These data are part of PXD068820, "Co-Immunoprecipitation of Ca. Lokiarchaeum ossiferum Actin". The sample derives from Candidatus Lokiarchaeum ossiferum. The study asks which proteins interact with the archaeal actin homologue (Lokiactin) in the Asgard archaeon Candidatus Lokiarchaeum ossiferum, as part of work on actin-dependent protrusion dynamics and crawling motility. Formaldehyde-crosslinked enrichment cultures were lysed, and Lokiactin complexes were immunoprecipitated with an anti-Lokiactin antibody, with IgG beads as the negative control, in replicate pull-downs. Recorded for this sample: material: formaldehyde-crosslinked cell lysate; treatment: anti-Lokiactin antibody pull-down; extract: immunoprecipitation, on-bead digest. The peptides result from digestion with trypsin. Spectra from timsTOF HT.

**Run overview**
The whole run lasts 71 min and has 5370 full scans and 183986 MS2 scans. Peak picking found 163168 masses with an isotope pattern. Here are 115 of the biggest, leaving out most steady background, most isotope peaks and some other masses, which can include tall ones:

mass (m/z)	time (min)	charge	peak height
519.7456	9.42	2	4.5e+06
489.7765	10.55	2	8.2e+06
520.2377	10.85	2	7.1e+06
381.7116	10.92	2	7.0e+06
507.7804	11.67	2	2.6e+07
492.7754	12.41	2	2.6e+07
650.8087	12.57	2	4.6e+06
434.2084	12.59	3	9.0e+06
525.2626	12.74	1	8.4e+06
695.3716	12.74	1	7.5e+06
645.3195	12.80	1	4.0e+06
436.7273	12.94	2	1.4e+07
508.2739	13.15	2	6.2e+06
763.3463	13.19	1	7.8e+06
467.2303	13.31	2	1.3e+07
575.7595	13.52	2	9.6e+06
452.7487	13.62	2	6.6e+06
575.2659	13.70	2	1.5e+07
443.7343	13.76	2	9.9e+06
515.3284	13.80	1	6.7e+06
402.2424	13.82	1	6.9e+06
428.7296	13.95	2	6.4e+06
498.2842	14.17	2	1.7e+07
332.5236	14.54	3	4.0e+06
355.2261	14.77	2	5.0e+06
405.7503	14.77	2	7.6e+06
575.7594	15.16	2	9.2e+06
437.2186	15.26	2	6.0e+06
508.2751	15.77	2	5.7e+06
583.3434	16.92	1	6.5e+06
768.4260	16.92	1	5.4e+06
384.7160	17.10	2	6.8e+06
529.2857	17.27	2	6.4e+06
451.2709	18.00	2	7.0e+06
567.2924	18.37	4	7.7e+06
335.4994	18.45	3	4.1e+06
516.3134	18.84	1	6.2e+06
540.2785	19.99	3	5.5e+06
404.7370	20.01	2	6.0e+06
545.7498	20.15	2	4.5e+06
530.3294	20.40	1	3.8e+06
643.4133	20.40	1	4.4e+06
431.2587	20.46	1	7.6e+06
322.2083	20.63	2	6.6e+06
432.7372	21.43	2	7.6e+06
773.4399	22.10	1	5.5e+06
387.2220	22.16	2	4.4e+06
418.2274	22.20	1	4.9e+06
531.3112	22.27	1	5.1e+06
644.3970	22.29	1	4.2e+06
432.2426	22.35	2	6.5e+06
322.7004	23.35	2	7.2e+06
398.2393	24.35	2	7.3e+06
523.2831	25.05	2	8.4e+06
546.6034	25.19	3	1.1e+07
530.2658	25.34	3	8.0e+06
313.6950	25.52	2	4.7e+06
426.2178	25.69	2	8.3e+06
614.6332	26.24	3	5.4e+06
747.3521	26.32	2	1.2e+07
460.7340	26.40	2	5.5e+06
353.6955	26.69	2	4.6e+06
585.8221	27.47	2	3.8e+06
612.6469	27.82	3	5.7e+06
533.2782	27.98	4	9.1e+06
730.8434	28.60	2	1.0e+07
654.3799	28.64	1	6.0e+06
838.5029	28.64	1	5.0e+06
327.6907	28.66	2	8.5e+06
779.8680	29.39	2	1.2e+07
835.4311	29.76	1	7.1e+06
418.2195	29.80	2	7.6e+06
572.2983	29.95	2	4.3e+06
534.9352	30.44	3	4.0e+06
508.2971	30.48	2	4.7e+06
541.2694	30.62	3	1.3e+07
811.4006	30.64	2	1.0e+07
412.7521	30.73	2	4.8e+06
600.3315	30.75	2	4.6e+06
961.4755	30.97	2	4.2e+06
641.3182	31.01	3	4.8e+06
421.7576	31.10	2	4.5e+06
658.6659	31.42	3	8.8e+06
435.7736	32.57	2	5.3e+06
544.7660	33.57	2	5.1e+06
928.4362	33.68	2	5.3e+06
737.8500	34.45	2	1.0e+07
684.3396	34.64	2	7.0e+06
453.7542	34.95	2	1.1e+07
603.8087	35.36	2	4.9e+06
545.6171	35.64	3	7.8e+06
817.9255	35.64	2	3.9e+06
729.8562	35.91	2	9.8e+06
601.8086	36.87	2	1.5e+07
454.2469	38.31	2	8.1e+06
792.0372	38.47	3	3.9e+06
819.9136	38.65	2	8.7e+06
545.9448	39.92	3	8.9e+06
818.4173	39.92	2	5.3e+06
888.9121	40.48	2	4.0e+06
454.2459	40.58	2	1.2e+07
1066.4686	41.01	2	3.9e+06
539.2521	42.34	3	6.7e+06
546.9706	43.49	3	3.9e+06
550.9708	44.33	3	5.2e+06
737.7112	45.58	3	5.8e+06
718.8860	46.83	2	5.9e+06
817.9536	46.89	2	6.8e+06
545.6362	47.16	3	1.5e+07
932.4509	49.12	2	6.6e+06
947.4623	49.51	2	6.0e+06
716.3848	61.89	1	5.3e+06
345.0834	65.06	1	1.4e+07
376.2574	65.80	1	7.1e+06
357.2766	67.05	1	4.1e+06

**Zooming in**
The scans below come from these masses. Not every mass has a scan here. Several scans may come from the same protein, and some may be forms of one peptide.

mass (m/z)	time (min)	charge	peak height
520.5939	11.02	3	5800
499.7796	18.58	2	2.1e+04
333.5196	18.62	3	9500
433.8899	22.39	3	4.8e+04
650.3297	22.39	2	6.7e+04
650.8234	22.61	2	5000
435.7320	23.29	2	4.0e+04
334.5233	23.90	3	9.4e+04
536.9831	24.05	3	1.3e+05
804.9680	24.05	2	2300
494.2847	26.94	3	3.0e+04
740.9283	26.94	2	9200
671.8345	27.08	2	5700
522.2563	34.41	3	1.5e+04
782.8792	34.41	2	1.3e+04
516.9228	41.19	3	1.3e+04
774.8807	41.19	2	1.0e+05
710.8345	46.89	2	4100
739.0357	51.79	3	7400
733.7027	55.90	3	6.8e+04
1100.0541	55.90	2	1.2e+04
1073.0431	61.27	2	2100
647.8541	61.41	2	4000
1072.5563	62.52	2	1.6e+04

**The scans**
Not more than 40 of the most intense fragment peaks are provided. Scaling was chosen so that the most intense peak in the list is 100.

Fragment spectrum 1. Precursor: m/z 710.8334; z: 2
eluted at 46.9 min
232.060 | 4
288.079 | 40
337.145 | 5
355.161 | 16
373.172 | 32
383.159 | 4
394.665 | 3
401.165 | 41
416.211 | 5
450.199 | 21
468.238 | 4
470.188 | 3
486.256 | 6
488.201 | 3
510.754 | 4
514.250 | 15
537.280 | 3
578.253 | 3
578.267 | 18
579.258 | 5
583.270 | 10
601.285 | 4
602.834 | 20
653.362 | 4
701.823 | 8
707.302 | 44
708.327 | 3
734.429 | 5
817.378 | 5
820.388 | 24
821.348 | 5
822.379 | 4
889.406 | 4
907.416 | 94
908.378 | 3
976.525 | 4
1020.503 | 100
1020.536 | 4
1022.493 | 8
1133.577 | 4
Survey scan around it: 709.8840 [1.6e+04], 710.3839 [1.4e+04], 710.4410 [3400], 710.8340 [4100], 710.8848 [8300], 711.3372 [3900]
Fragment ions:
288.08	b_3
373.17	a_4
383.16	b_4-H2O
401.17	b_4
450.20	y_4
486.26	a_5
510.75	y_9²⁺
514.25	b_5
578.27	y_5
583.27	b_6-H2O
601.29	b_6
701.82	p-H2O²⁺
707.30	y_6
820.39	y_7
889.41	y_8-H2O
907.42	y_8
1020.50	y_9
1133.58	y_10
Best match: DDGILSLEQMDGK
Confidence: high, 99%
Protein: Gelsolin-like domain-containing protein (NEF87_004609, A0ABY6HXS0)

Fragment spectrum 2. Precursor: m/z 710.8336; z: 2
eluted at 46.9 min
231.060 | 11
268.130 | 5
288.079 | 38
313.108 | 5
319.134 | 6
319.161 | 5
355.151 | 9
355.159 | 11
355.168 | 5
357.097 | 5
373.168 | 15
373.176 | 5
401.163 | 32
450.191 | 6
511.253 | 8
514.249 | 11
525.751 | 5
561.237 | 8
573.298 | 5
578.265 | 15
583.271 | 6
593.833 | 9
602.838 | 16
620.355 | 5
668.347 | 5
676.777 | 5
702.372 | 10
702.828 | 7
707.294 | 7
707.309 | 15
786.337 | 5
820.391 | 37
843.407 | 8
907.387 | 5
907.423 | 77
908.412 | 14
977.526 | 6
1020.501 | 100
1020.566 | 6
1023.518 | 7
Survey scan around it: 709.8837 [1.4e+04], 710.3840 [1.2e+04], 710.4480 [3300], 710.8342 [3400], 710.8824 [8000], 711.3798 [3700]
Same precursor as scan 1 and at about the same time. Recurring here: scan 1's b_3, b_4, b_5, y_5, y_6, y_7, y_8 and y_9.
Fragment ions:
231.06	b_2
288.08	b_3
319.16	y_3
401.16	b_4
514.25	b_5
561.24	y_5-NH3
578.27	y_5
583.27	b_6-H2O
707.31	y_6
820.39	y_7
843.41	b_8
907.42	y_8
1020.50	y_9
Best match: DDGILSLEQMDGK
Confidence: high, 99%
Protein: Gelsolin-like domain-containing protein (NEF87_004609, A0ABY6HXS0)

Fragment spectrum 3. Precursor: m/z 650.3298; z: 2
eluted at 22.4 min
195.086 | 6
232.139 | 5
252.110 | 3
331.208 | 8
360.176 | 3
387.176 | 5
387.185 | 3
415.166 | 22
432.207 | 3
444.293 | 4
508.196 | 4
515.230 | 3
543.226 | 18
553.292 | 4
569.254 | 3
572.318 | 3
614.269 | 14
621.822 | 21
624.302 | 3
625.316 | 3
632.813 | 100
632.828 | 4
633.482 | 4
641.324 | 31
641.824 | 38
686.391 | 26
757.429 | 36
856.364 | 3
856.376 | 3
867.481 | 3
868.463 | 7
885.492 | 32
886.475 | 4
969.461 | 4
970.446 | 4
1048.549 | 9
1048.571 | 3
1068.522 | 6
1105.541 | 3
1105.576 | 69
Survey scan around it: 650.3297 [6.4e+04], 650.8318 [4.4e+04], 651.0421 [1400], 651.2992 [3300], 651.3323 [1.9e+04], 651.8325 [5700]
Fragment ions:
195.09	b_2
232.14	y_2
252.11	b_3
331.21	y_3
387.18	a_4
415.17	b_4
444.29	y_4
543.23	b_5
553.29	y_11²⁺
614.27	b_6
621.82	y_12²⁺
641.32	p-H2O²⁺
641.82	p-NH3²⁺
686.39	y_7
757.43	y_8
856.36	b_9
868.46	y_9-NH3
885.49	y_9
969.46	b_10
1048.55	y_10
1068.52	b_11
1105.58	y_11
Best match: GHGYQAGNAIVGR
Confidence: high, 99%
Protein: Gelsolin-like domain-containing protein (NEF87_004609, A0ABY6HXS0)

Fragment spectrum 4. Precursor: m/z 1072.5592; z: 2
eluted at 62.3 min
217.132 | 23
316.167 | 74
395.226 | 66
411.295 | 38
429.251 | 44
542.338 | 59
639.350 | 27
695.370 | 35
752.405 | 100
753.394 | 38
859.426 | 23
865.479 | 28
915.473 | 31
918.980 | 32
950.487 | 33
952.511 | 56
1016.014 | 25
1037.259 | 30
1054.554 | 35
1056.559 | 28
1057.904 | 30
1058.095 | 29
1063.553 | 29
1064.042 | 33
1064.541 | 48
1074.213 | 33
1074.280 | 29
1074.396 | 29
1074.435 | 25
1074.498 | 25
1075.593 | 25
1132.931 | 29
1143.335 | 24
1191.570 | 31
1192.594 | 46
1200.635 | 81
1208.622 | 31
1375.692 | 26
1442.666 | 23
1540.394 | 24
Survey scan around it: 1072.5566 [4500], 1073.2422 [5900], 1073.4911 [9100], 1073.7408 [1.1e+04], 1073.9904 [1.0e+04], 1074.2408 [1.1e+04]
Fragment ions:
316.17	b_3
395.23	y_3
429.25	b_4
542.34	b_5
639.35	b_6-NH3
695.37	y_6
752.41	y_7
865.48	y_8
950.49	y_17²⁺
952.51	y_9
1016.01	y_18²⁺
1063.55	p-H2O²⁺
1064.04	p-NH3²⁺
1064.54	p-NH3²⁺ M+1
1074.50	b_9-NH3
1192.59	b_10
1200.64	y_11
1375.69	b_12-NH3
Best match: LMALLNC[Carbamidomethyl]QFTSIGNSVFTK
Confidence: high, 99%
Protein: Gelsolin-like domain-containing protein (NEF87_004609, A0ABY6HXS0)

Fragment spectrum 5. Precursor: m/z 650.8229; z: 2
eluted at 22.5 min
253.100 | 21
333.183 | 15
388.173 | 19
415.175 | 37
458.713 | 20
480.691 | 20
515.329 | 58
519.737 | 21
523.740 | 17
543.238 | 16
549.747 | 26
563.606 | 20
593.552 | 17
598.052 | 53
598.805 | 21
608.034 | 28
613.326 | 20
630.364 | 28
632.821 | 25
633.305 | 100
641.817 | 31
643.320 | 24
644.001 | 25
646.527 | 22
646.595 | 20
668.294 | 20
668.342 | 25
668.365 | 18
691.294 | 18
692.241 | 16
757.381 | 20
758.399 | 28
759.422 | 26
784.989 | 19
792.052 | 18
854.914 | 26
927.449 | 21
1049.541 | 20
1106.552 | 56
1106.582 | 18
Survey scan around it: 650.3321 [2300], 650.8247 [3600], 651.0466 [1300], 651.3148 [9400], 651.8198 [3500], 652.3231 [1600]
Against scan 3, this peptide measures about 0.99 Da heavier. The peaks in common include that scan's b_4 and b_5. Shifted by that mass: that scan's y_10 to 1049.54, y_11 to 1106.55.
Fragment ions:
415.18	b_4
515.33	y_5
543.24	b_5
613.33	y_6-NH3
630.36	y_6
641.82	p-H2O²⁺
1049.54	y_10
1106.55	y_11
Best match: GHGYQAGN[Deamidated]AIVGR
Confidence: high, 98%
Protein: Gelsolin-like domain-containing protein (NEF87_004609, A0ABY6HXS0)

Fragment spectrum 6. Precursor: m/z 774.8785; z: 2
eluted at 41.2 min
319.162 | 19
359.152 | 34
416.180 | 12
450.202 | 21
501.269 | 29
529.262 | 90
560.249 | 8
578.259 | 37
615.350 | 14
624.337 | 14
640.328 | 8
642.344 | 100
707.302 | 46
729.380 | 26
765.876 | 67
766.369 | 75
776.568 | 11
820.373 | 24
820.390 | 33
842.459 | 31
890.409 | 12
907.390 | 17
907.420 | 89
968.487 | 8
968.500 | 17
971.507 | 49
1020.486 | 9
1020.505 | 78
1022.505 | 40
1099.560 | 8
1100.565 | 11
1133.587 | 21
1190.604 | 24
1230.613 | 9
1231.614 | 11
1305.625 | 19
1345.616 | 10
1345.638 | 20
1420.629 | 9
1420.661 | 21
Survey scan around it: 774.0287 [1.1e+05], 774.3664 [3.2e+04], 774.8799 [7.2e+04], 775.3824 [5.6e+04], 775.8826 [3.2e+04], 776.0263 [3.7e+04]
Against scan 2, this peptide measures about 128.09 Da heavier. The peaks in common include scan 2's y_3, y_5, y_6, y_7, y_8 and y_9. Shifted by that mass: that scan's b_2 to 359.15 (b_3 here), b_3 to 416.18 (b_4 here), b_4 to 529.26 (b_5 here), b_5 to 642.34 (b_6 here), b_8 to 971.51 (b_9 here).
Fragment ions:
319.16	y_3
359.15	b_3
416.18	b_4
450.20	y_4
501.27	a_5
529.26	b_5
560.25	y_5-H2O
578.26	y_5
624.34	b_6-H2O
642.34	b_6
707.30	y_6
729.38	b_7
765.88	p-H2O²⁺
766.37	p-NH3²⁺
820.39	y_7
842.46	b_8
907.42	y_8
971.51	b_9
1020.51	y_9
1099.56	b_10
1100.57	b_10 M+1
1133.59	y_10
1190.60	y_11
1230.61	b_11
1231.61	b_11 M+1
1305.63	y_12
1345.64	b_12
1420.66	y_13
Best match: KDDGILSLEQMDGK
Confidence: high, 99%
Protein: Gelsolin-like domain-containing protein (NEF87_004609, A0ABY6HXS0)

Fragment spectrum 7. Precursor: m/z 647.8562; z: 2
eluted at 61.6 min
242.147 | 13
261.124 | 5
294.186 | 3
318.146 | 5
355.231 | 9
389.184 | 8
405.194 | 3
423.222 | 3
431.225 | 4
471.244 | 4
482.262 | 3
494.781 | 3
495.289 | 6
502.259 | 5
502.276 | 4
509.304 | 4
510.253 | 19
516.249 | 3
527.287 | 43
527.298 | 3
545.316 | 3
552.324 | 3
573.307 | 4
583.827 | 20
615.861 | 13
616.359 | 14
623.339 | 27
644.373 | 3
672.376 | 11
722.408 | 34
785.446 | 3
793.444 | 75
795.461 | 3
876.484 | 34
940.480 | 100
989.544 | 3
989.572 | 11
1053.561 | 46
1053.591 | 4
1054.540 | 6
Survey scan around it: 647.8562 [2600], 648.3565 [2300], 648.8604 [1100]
Fragment ions:
242.15	b_3
261.12	int. IM[Oxidation]
294.19	y_2
318.15	int. M[Oxidation]AV
355.23	b_4
423.22	y_3
495.29	y_9-CH4SO²⁺
502.28	b_5
509.30	b_6-CH4SO
510.25	y_4
527.29	y_9²⁺
573.31	b_6
583.83	y_10²⁺
615.86	p-CH4SO²⁺
616.36	p-CH4SO²⁺ M+1
623.34	y_5
672.38	b_7
722.41	y_6
785.45	b_8
793.44	y_7
876.48	y_8-CH4SO
940.48	y_8
1053.56	y_9
Best match: GAIIM[Oxidation]AVLSEFK
Confidence: high, 99%
Protein: Gelsolin-like domain-containing protein (NEF87_004609, A0ABY6HXS0)

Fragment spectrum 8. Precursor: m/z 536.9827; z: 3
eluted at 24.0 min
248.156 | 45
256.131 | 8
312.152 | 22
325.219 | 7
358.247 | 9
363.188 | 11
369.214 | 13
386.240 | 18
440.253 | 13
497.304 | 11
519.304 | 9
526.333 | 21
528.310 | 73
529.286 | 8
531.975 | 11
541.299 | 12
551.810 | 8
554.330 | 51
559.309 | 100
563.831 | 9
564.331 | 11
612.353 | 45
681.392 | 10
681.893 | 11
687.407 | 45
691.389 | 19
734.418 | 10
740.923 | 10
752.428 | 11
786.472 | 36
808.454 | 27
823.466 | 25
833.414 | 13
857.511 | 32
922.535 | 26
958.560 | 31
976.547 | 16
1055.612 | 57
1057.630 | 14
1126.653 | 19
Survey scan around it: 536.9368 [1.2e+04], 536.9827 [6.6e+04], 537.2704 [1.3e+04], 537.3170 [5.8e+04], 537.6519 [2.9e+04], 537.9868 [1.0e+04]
Fragment ions:
256.13	int. SAP
358.25	a_4
363.19	y_3
369.21	b_4-NH3
386.24	b_4
440.25	int. KPVD
519.30	y_10-H2O²⁺
526.33	a_6
528.31	y_10²⁺
541.30	y_5-H2O
554.33	b_6
559.31	y_5
563.83	y_11²⁺
564.33	y_11²⁺ M+1
612.35	y_12²⁺
681.39	b_14²⁺
681.89	b_14²⁺ M+1
687.41	y_6
691.39	y_14²⁺
734.42	b_8-H2O
740.92	y_15²⁺
752.43	b_8
786.47	y_7
823.47	b_9
857.51	y_8
922.54	b_10
958.56	y_9
1055.61	y_10
1126.65	y_11
Best match: KVSAPAPTAVKPVDTK
Confidence: high, 99%
Protein: Gelsolin-like domain-containing protein (NEF87_004609, A0ABY6HXS0)

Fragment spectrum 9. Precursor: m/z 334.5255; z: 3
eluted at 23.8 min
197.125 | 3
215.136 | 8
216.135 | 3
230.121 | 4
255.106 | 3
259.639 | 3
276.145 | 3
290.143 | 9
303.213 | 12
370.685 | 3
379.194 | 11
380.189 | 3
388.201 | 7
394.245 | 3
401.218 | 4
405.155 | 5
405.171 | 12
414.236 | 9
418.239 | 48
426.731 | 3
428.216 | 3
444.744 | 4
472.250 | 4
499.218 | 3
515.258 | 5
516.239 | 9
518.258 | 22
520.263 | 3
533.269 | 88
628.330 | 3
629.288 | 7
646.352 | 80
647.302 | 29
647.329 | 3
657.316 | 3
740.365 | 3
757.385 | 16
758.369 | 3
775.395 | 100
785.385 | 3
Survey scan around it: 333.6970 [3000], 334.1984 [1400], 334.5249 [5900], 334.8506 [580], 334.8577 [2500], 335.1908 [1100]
Fragment ions:
303.21	y_2
379.19	y_6-H2O²⁺
388.20	y_6²⁺
401.22	y_3-NH3
418.24	y_3
444.74	y_7²⁺
515.26	y_4-H2O
516.24	y_4-NH3
533.27	y_4
646.35	y_5
757.39	y_6-H2O
758.37	y_6-NH3
775.40	y_6
Best match: IIEIDDRK
Confidence: high, 99%
Protein: Gelsolin-like domain-containing protein (NEF87_004609, A0ABY6HXS0)

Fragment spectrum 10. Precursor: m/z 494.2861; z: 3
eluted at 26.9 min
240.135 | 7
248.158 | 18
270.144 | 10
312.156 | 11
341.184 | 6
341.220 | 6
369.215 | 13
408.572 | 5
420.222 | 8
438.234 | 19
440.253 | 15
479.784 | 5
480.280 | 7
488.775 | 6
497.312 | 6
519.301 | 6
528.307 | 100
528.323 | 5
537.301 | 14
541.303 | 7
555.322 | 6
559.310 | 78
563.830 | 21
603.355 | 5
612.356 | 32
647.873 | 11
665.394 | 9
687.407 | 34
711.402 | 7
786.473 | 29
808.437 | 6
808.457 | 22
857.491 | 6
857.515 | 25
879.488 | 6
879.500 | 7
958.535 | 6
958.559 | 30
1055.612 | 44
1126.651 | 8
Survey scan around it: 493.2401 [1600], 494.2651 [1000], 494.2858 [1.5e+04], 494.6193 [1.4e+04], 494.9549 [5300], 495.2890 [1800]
Relative to scan 8, this peptide measures about 128.09 Da lighter. Recurring here: scan 8's y_7, y_8, y_9, y_10, y_10²⁺, y_11, y_11²⁺ and y_12²⁺.
Fragment ions:
240.14	b_3-H2O
248.16	y_2
270.14	int. APT
312.16	int. PVD
341.18	int. APTA
369.22	int. PTAV
408.57	y_12³⁺
438.23	int. PAPTA
440.25	int. KPVD
479.78	y_9²⁺
497.31	int. PTAVK
519.30	y_10-H2O²⁺
528.31	y_10²⁺
537.30	int. PAPTAV
541.30	y_5-H2O
559.31	y_5
563.83	y_11²⁺
603.36	y_12-H2O²⁺
612.36	y_12²⁺
647.87	y_13²⁺
687.41	y_6
786.47	y_7
857.52	y_8
958.56	y_9
1055.61	y_10
1126.65	y_11
Best match: VSAPAPTAVKPVDTK
Confidence: high, 99%
Protein: Gelsolin-like domain-containing protein (NEF87_004609, A0ABY6HXS0)

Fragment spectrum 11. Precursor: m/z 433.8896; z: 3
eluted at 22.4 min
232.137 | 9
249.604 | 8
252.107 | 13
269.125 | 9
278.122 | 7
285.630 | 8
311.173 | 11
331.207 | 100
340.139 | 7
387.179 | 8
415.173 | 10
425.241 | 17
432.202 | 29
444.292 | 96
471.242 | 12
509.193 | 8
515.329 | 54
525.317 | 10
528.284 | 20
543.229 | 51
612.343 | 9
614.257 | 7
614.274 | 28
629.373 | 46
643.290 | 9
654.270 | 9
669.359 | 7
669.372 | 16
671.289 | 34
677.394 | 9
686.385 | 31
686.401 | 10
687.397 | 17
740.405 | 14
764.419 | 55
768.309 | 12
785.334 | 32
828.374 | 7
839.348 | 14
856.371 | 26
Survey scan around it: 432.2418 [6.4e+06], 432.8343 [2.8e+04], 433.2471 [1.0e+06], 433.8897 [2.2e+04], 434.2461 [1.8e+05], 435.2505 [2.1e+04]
The same neutral mass as scan 3, at another charge and at about the same time. Shared peaks include scan 3's b_4, b_5, b_6, b_9, y_2, y_3, y_4 and y_7.
Fragment ions:
232.14	y_2
252.11	b_3
331.21	y_3
387.18	a_4
415.17	b_4
444.29	y_4
515.33	y_5
543.23	b_5
612.34	y_6-NH3
614.27	b_6
629.37	y_6
643.29	a_7
654.27	b_7-NH3
669.37	y_7-NH3
671.29	b_7
686.40	y_7
740.41	y_8-NH3
768.31	b_8-NH3
785.33	b_8
828.37	a_9
839.35	b_9-NH3
856.37	b_9
Best match: GHGYQAGNAIVGR
Confidence: high, 99%
Protein: Gelsolin-like domain-containing protein (NEF87_004609, A0ABY6HXS0)

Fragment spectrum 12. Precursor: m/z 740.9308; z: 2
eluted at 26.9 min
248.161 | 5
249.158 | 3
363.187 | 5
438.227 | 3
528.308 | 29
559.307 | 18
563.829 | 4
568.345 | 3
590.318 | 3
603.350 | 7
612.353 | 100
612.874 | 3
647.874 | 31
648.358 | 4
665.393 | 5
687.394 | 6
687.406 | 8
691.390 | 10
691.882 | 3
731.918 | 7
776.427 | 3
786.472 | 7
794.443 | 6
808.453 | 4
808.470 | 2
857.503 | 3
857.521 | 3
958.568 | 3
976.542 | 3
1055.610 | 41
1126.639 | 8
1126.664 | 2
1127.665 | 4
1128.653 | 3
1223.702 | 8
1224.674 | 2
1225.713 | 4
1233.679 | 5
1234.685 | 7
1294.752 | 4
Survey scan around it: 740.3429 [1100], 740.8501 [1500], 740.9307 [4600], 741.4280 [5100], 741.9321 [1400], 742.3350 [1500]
The same neutral mass as scan 10, in a different charge state and at about the same time. Recurring here: scan 10's y_8, y_9, y_10, y_10²⁺, y_11, y_11²⁺, y_12²⁺ and y_13²⁺.
Fragment ions:
248.16	y_2
363.19	y_3
528.31	y_10²⁺
559.31	y_5
563.83	y_11²⁺
603.35	y_12-H2O²⁺
612.35	y_12²⁺
647.87	y_13²⁺
687.41	y_6
691.39	y_14²⁺
731.92	p-H2O²⁺
776.43	b_9-H2O
786.47	y_7
794.44	b_9
857.50	y_8
958.57	y_9
1055.61	y_10
1126.64	y_11
1223.70	y_12
1233.68	b_13
1234.69	b_13 M+1
1294.75	y_13
Best match: VSAPAPTAVKPVDTK
Confidence: fairly high, 90%
Protein: Gelsolin-like domain-containing protein (NEF87_004609, A0ABY6HXS0)

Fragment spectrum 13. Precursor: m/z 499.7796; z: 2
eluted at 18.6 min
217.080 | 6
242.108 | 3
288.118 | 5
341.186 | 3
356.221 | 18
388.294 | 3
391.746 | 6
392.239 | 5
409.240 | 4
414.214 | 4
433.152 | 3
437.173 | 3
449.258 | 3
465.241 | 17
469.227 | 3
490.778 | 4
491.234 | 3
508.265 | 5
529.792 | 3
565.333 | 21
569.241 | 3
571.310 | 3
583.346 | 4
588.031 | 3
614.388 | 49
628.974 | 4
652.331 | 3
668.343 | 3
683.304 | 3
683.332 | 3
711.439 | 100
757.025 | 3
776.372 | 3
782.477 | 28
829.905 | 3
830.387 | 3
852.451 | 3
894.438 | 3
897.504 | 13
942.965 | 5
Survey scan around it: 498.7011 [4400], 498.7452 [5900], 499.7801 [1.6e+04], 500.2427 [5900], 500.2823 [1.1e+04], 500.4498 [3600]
Fragment ions:
217.08	b_2
288.12	b_3
356.22	y_6²⁺
388.29	y_3
391.75	y_7²⁺
449.26	y_8²⁺
490.78	p-H2O²⁺
565.33	int. PPELK
614.39	y_5
711.44	y_6
782.48	y_7
852.45	b_8
897.50	y_8
Best match: TDAPPELKK
Confidence: high, 99%
Protein: Gelsolin-like domain-containing protein (NEF87_004609, A0ABY6HXS0)

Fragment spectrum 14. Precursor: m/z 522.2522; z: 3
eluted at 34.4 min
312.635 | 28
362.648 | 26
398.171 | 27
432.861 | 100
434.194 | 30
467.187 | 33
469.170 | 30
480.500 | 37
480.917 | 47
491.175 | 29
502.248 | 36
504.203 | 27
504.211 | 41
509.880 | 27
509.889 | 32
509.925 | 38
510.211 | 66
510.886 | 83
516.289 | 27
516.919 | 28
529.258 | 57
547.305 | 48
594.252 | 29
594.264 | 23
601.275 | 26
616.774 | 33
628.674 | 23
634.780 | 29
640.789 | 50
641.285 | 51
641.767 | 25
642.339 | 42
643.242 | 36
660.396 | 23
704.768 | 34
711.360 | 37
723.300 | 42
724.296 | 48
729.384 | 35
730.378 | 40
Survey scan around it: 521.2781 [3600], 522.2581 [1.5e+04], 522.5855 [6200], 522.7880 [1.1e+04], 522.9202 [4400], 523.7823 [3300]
Compared with scan 6, this peptide measures about 15.99 Da heavier. Recurring here: scan 6's b_5, b_6 and b_7. Moved by the same mass: that scan's y_5 to 594.25, y_6 to 723.30.
Fragment ions:
398.17	b_4-H2O
529.26	b_5
594.25	y_5
642.34	b_6
711.36	b_7-H2O
723.30	y_6
729.38	b_7
Best match: KDDGILSLEQM[Oxidation]DGK
Confidence: fairly high, 90%
Protein: Gelsolin-like domain-containing protein (NEF87_004609, A0ABY6HXS0)

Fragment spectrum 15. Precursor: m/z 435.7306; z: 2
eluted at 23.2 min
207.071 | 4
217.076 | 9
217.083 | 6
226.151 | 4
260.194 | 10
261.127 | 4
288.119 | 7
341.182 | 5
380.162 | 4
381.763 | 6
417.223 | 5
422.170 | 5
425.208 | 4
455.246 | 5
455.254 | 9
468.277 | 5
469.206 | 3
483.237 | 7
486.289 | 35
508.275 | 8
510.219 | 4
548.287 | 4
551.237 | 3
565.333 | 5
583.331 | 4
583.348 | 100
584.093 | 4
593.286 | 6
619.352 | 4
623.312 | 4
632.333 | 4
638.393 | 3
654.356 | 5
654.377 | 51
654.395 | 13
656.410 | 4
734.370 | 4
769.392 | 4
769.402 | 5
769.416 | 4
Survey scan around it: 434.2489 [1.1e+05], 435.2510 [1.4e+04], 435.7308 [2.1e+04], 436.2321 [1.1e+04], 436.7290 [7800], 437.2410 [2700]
Relative to scan 13, this peptide measures about 128.10 Da lighter. Shared peaks include scan 13's b_2 and b_3. Shifted by that mass: that scan's y_3 to 260.19 (y_2 here), y_5 to 486.29 (y_4 here), y_6 to 583.35 (y_5 here), y_7 to 654.38 (y_6 here), y_8 to 769.40 (y_7 here).
Fragment ions:
217.08	b_2
260.19	y_2
288.12	b_3
468.28	y_4-H2O
486.29	y_4
565.33	y_5-H2O
583.35	y_5
654.38	y_6
769.40	y_7
Best match: TDAPPELK
Confidence: high, 99%
Protein: Gelsolin-like domain-containing protein (NEF87_004609, A0ABY6HXS0)

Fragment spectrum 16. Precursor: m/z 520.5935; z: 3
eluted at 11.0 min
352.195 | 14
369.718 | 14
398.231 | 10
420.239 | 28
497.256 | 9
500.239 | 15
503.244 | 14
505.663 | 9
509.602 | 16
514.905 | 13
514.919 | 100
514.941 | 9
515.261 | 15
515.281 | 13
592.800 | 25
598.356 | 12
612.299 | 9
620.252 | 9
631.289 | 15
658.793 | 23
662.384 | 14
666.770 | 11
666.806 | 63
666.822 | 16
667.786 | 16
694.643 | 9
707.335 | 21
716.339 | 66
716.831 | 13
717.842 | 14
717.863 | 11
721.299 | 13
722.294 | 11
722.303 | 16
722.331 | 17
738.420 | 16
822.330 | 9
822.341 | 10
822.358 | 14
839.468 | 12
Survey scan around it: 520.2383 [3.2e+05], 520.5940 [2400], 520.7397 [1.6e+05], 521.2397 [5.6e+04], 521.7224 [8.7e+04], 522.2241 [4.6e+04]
Fragment ions:
369.72	b_7²⁺
420.24	b_8²⁺
500.24	int. PATTE
514.92	p-NH3³⁺
592.80	b_11²⁺
620.25	y_5
666.81	y_12²⁺
707.34	b_13²⁺
716.34	y_13²⁺
721.30	y_6
738.42	b_7
822.34	y_7
839.47	b_8
Best match: KVGREPATTEDNDK
Confidence: high, 99%
Protein: Gelsolin-like domain-containing protein (NEF87_004609, A0ABY6HXS0)

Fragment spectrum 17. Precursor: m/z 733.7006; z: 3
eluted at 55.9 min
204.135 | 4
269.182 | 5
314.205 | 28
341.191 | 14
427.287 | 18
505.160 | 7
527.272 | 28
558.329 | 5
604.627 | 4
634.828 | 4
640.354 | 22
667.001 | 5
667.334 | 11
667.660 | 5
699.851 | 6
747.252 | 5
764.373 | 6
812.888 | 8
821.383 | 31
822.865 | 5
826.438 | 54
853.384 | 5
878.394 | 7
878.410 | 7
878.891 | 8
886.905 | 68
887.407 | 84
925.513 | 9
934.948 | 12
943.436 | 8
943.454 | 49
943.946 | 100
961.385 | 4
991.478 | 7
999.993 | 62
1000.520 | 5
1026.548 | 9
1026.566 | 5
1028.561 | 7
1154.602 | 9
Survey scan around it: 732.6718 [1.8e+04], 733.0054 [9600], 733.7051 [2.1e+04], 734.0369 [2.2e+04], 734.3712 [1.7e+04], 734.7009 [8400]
Fragment ions:
204.14	y_2
314.21	b_3
341.19	y_3
427.29	b_4
505.16	int. MDEE
527.27	y_4
558.33	b_5
634.83	y_10²⁺
640.35	y_5
812.89	y_13-NH3²⁺
821.38	y_13²⁺
826.44	y_6
878.39	y_14-NH3²⁺
878.89	y_14-NH3²⁺ M+1
886.91	y_14²⁺
887.41	y_14²⁺ M+1
925.51	y_7
934.95	y_15-NH3²⁺
943.45	y_15²⁺
991.48	y_16-NH3²⁺
999.99	y_16²⁺
1026.55	y_8
1154.60	y_9
Best match: SIIIMDEENQTVWLWHGK
Confidence: high, 99%
Protein: Gelsolin-like domain-containing protein (NEF87_004609, A0ABY6HXS0)

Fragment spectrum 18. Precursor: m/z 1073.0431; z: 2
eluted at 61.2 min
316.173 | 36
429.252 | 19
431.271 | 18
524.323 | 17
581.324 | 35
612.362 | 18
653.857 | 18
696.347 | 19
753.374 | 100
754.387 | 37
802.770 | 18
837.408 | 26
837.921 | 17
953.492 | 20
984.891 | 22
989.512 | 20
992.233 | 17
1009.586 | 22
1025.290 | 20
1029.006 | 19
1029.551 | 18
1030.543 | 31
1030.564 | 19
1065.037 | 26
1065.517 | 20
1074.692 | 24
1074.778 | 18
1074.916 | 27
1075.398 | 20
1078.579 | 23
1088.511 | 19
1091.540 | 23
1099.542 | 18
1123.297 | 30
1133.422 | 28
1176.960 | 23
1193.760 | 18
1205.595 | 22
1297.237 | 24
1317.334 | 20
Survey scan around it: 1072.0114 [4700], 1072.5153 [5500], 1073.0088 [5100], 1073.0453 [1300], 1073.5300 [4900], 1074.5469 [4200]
Compared with scan 4, this peptide measures about 0.97 Da heavier. Recurring here: scan 4's b_3 and b_4. Shifted by that mass: scan 4's y_6 to 696.35, y_7 to 753.37, y_9 to 953.49.
Fragment ions:
316.17	b_3
429.25	b_4
524.32	b_5-H2O
581.32	y_5
696.35	y_6
753.37	y_7
953.49	y_9
1091.54	b_9
Best match: LMALLNC[Carbamidomethyl]QFTSIGN[Deamidated]SVFTK
Confidence: medium, 70%
Protein: Gelsolin-like domain-containing protein (NEF87_004609, A0ABY6HXS0), if the peptide is right

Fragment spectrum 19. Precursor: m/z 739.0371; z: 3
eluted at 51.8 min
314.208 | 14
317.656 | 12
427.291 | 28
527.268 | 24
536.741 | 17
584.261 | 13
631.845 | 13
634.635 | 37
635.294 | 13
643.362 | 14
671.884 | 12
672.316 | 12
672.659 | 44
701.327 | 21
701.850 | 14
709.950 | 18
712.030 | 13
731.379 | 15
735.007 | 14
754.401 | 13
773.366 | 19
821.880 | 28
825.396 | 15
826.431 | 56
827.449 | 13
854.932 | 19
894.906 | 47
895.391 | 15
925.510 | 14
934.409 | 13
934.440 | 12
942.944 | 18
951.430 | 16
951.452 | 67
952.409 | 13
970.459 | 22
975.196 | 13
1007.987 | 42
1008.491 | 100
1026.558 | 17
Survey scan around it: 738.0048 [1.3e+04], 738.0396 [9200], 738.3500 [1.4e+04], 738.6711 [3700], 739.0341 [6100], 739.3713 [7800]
Relative to scan 17, the neutral mass is about 16.01 Da heavier. Shared peaks include scan 17's b_3, b_4, y_4, y_6, y_7 and y_8. Shifted by that mass, divided by the ion's charge: that scan's y_14²⁺ to 894.91, y_15²⁺ to 951.45, y_16²⁺ to 1007.99.
Fragment ions:
314.21	b_3
427.29	b_4
527.27	y_4
634.64	y_15³⁺
754.40	b_7-CH4SO
826.43	y_6
894.91	y_14²⁺
925.51	y_7
942.94	y_15-NH3²⁺
951.45	y_15²⁺
1007.99	y_16²⁺
1008.49	y_16²⁺ M+1
1026.56	y_8
Best match: SIIIM[Oxidation]DEENQTVWLWHGK
Confidence: fairly high, 90%
Protein: Gelsolin-like domain-containing protein (NEF87_004609, A0ABY6HXS0)

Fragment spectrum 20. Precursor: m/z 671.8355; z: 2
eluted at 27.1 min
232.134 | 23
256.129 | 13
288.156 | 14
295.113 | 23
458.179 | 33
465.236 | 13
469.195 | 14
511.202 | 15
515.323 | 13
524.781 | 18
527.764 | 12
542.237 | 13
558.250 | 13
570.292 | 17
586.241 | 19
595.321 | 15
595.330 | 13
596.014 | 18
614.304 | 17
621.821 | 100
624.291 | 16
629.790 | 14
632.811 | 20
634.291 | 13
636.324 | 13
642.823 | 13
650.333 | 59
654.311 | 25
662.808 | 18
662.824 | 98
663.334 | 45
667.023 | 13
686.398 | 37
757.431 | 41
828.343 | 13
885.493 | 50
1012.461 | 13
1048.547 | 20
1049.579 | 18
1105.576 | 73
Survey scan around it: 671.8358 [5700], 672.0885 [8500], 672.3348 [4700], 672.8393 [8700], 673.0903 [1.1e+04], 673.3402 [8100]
Against scan 11, the neutral mass is about 43.01 Da heavier. The peaks in common include scan 11's y_7. Moved by the same mass: scan 11's b_3 to 295.11, b_4 to 458.18, b_5 to 586.24, b_8 to 828.34.
Fragment ions:
295.11	b_3
458.18	b_4
524.78	y_10²⁺
586.24	b_5
621.82	y_12²⁺
662.82	p-H2O²⁺
686.40	y_7
757.43	y_8
828.34	b_8
885.49	y_9
1012.46	b_10
1048.55	y_10
1105.58	y_11
Best match: [Carbamyl]-GHGYQAGNAIVGR
Confidence: fairly high, 85%
Protein: Gelsolin-like domain-containing protein (NEF87_004609, A0ABY6HXS0)

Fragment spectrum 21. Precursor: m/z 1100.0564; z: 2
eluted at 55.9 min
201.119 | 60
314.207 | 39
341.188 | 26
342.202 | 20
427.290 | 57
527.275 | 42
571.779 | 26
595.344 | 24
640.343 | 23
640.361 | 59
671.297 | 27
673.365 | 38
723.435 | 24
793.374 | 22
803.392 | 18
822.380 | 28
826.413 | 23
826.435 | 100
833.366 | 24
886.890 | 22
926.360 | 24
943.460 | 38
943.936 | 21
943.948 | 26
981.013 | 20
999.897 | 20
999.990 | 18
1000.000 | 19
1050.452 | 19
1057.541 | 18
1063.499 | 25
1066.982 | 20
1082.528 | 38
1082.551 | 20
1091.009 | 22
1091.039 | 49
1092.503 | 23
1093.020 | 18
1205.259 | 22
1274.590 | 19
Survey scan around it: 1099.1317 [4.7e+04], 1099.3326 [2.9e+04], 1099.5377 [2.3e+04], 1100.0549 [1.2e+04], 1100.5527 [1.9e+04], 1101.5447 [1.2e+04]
Same neutral mass as scan 17, in a different charge state and at about the same time. The peaks in common include scan 17's b_4, y_3, y_4, y_5, y_6, y_14²⁺, y_15²⁺ and y_16²⁺.
Fragment ions:
201.12	b_2
314.21	b_3
341.19	y_3
427.29	b_4
527.28	y_4
640.36	y_5
673.37	b_6
826.44	y_6
886.89	y_14²⁺
943.46	y_15²⁺
999.99	y_16²⁺
1091.04	p-H2O²⁺
1274.59	b_11
Best match: SIIIMDEENQTVWLWHGK
Confidence: high, 99%
Protein: Gelsolin-like domain-containing protein (NEF87_004609, A0ABY6HXS0)

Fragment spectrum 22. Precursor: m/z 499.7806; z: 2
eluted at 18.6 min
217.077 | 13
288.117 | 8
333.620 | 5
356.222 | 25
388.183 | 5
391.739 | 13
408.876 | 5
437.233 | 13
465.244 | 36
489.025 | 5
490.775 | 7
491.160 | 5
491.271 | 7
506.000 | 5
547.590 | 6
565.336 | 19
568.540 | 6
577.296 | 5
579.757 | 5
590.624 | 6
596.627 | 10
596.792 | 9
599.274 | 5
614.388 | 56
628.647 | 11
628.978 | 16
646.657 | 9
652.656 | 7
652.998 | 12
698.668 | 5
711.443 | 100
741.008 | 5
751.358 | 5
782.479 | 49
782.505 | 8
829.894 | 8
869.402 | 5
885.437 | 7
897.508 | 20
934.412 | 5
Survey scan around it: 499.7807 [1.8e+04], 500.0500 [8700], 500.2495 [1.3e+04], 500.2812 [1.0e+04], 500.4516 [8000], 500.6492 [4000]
Same precursor as scan 13 and at about the same time. The peaks in common include scan 13's b_3, y_5, y_6, y_6²⁺, y_7, y_7²⁺ and y_8.
Fragment ions:
288.12	b_3
356.22	y_6²⁺
391.74	y_7²⁺
490.78	p-H2O²⁺
491.27	p-NH3²⁺
565.34	int. PPELK
614.39	y_5
711.44	y_6
782.48	y_7
897.51	y_8
Best match: TDAPPELKK
Confidence: high, 99%
Protein: Gelsolin-like domain-containing protein (NEF87_004609, A0ABY6HXS0)

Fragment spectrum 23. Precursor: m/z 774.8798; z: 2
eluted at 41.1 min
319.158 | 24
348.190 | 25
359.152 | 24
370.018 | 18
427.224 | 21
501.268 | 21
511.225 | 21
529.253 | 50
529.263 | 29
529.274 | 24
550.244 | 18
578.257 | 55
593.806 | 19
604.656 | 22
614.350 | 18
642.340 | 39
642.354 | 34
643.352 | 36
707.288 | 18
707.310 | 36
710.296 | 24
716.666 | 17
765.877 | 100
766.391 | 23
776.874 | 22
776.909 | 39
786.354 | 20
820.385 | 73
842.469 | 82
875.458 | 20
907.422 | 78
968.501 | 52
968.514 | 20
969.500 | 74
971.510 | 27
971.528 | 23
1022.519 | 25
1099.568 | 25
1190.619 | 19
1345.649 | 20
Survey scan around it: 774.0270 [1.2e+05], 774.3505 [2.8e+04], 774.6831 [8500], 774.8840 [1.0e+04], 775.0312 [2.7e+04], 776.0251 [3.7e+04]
Same precursor as scan 6 and at about the same time. The peaks in common include scan 6's b_10, b_12, y_3, y_5, y_6, y_7, y_8 and y_11.
Fragment ions:
319.16	y_3
359.15	b_3
501.27	a_5
529.26	b_5
578.26	y_5
614.35	a_6
642.34	b_6
707.31	y_6
765.88	p-H2O²⁺
820.39	y_7
842.47	b_8
907.42	y_8
971.51	b_9
1099.57	b_10
1190.62	y_11
1345.65	b_12
Best match: KDDGILSLEQMDGK
Confidence: high, 99%
Protein: Gelsolin-like domain-containing protein (NEF87_004609, A0ABY6HXS0)

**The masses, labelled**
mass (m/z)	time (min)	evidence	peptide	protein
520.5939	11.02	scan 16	KVGREPATTEDNDK	Gelsolin-like domain-containing protein (A0ABY6HXS0)
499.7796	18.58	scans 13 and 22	TDAPPELKK	Gelsolin-like domain-containing protein (A0ABY6HXS0)
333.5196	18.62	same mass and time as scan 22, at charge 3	TDAPPELKK	Gelsolin-like domain-containing protein (A0ABY6HXS0)
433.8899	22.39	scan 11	GHGYQAGNAIVGR	Gelsolin-like domain-containing protein (A0ABY6HXS0)
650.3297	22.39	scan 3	GHGYQAGNAIVGR	Gelsolin-like domain-containing protein (A0ABY6HXS0)
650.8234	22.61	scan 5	GHGYQAGN[Deamidated]AIVGR	Gelsolin-like domain-containing protein (A0ABY6HXS0)
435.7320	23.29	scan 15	TDAPPELK	Gelsolin-like domain-containing protein (A0ABY6HXS0)
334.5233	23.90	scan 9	IIEIDDRK	Gelsolin-like domain-containing protein (A0ABY6HXS0)
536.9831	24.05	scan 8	KVSAPAPTAVKPVDTK	Gelsolin-like domain-containing protein (A0ABY6HXS0)
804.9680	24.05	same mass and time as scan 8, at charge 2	KVSAPAPTAVKPVDTK	Gelsolin-like domain-containing protein (A0ABY6HXS0)
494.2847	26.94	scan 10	VSAPAPTAVKPVDTK	Gelsolin-like domain-containing protein (A0ABY6HXS0)
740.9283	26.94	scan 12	VSAPAPTAVKPVDTK	Gelsolin-like domain-containing protein (A0ABY6HXS0)
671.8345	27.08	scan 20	[Carbamyl]-GHGYQAGNAIVGR	Gelsolin-like domain-containing protein (A0ABY6HXS0)
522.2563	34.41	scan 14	KDDGILSLEQM[Oxidation]DGK	Gelsolin-like domain-containing protein (A0ABY6HXS0)
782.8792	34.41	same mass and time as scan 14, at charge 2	KDDGILSLEQM[Oxidation]DGK	Gelsolin-like domain-containing protein (A0ABY6HXS0)
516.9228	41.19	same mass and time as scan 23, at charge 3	KDDGILSLEQMDGK	Gelsolin-like domain-containing protein (A0ABY6HXS0)
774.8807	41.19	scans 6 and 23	KDDGILSLEQMDGK	Gelsolin-like domain-containing protein (A0ABY6HXS0)
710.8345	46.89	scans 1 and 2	DDGILSLEQMDGK	Gelsolin-like domain-containing protein (A0ABY6HXS0)
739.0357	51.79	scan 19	SIIIM[Oxidation]DEENQTVWLWHGK	Gelsolin-like domain-containing protein (A0ABY6HXS0)
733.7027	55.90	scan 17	SIIIMDEENQTVWLWHGK	Gelsolin-like domain-containing protein (A0ABY6HXS0)
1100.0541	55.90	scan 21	SIIIMDEENQTVWLWHGK	Gelsolin-like domain-containing protein (A0ABY6HXS0)
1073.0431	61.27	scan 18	LMALLNC[Carbamidomethyl]QFTSIGN[Deamidated]SVFTK (uncertain)	Gelsolin-like domain-containing protein (A0ABY6HXS0), if the peptide is right
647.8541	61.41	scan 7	GAIIM[Oxidation]AVLSEFK	Gelsolin-like domain-containing protein (A0ABY6HXS0)
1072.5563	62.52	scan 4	LMALLNC[Carbamidomethyl]QFTSIGNSVFTK	Gelsolin-like domain-containing protein (A0ABY6HXS0)

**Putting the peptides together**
- Scans 1, 2, 3, 4, 5, 6, 7, 8, 9, 10, 11, 12, 13, 14, 15, 16, 17, 19, 20, 21, 22 and 23: 12 peptides of Gelsolin-like domain-containing protein (NEF87_004609, A0ABY6HXS0). These scans cover residues 34-51, 70-82, 87-126, 143-166, 173-184 and 191-204 of its 240 residues. Scan 18 may belong here too.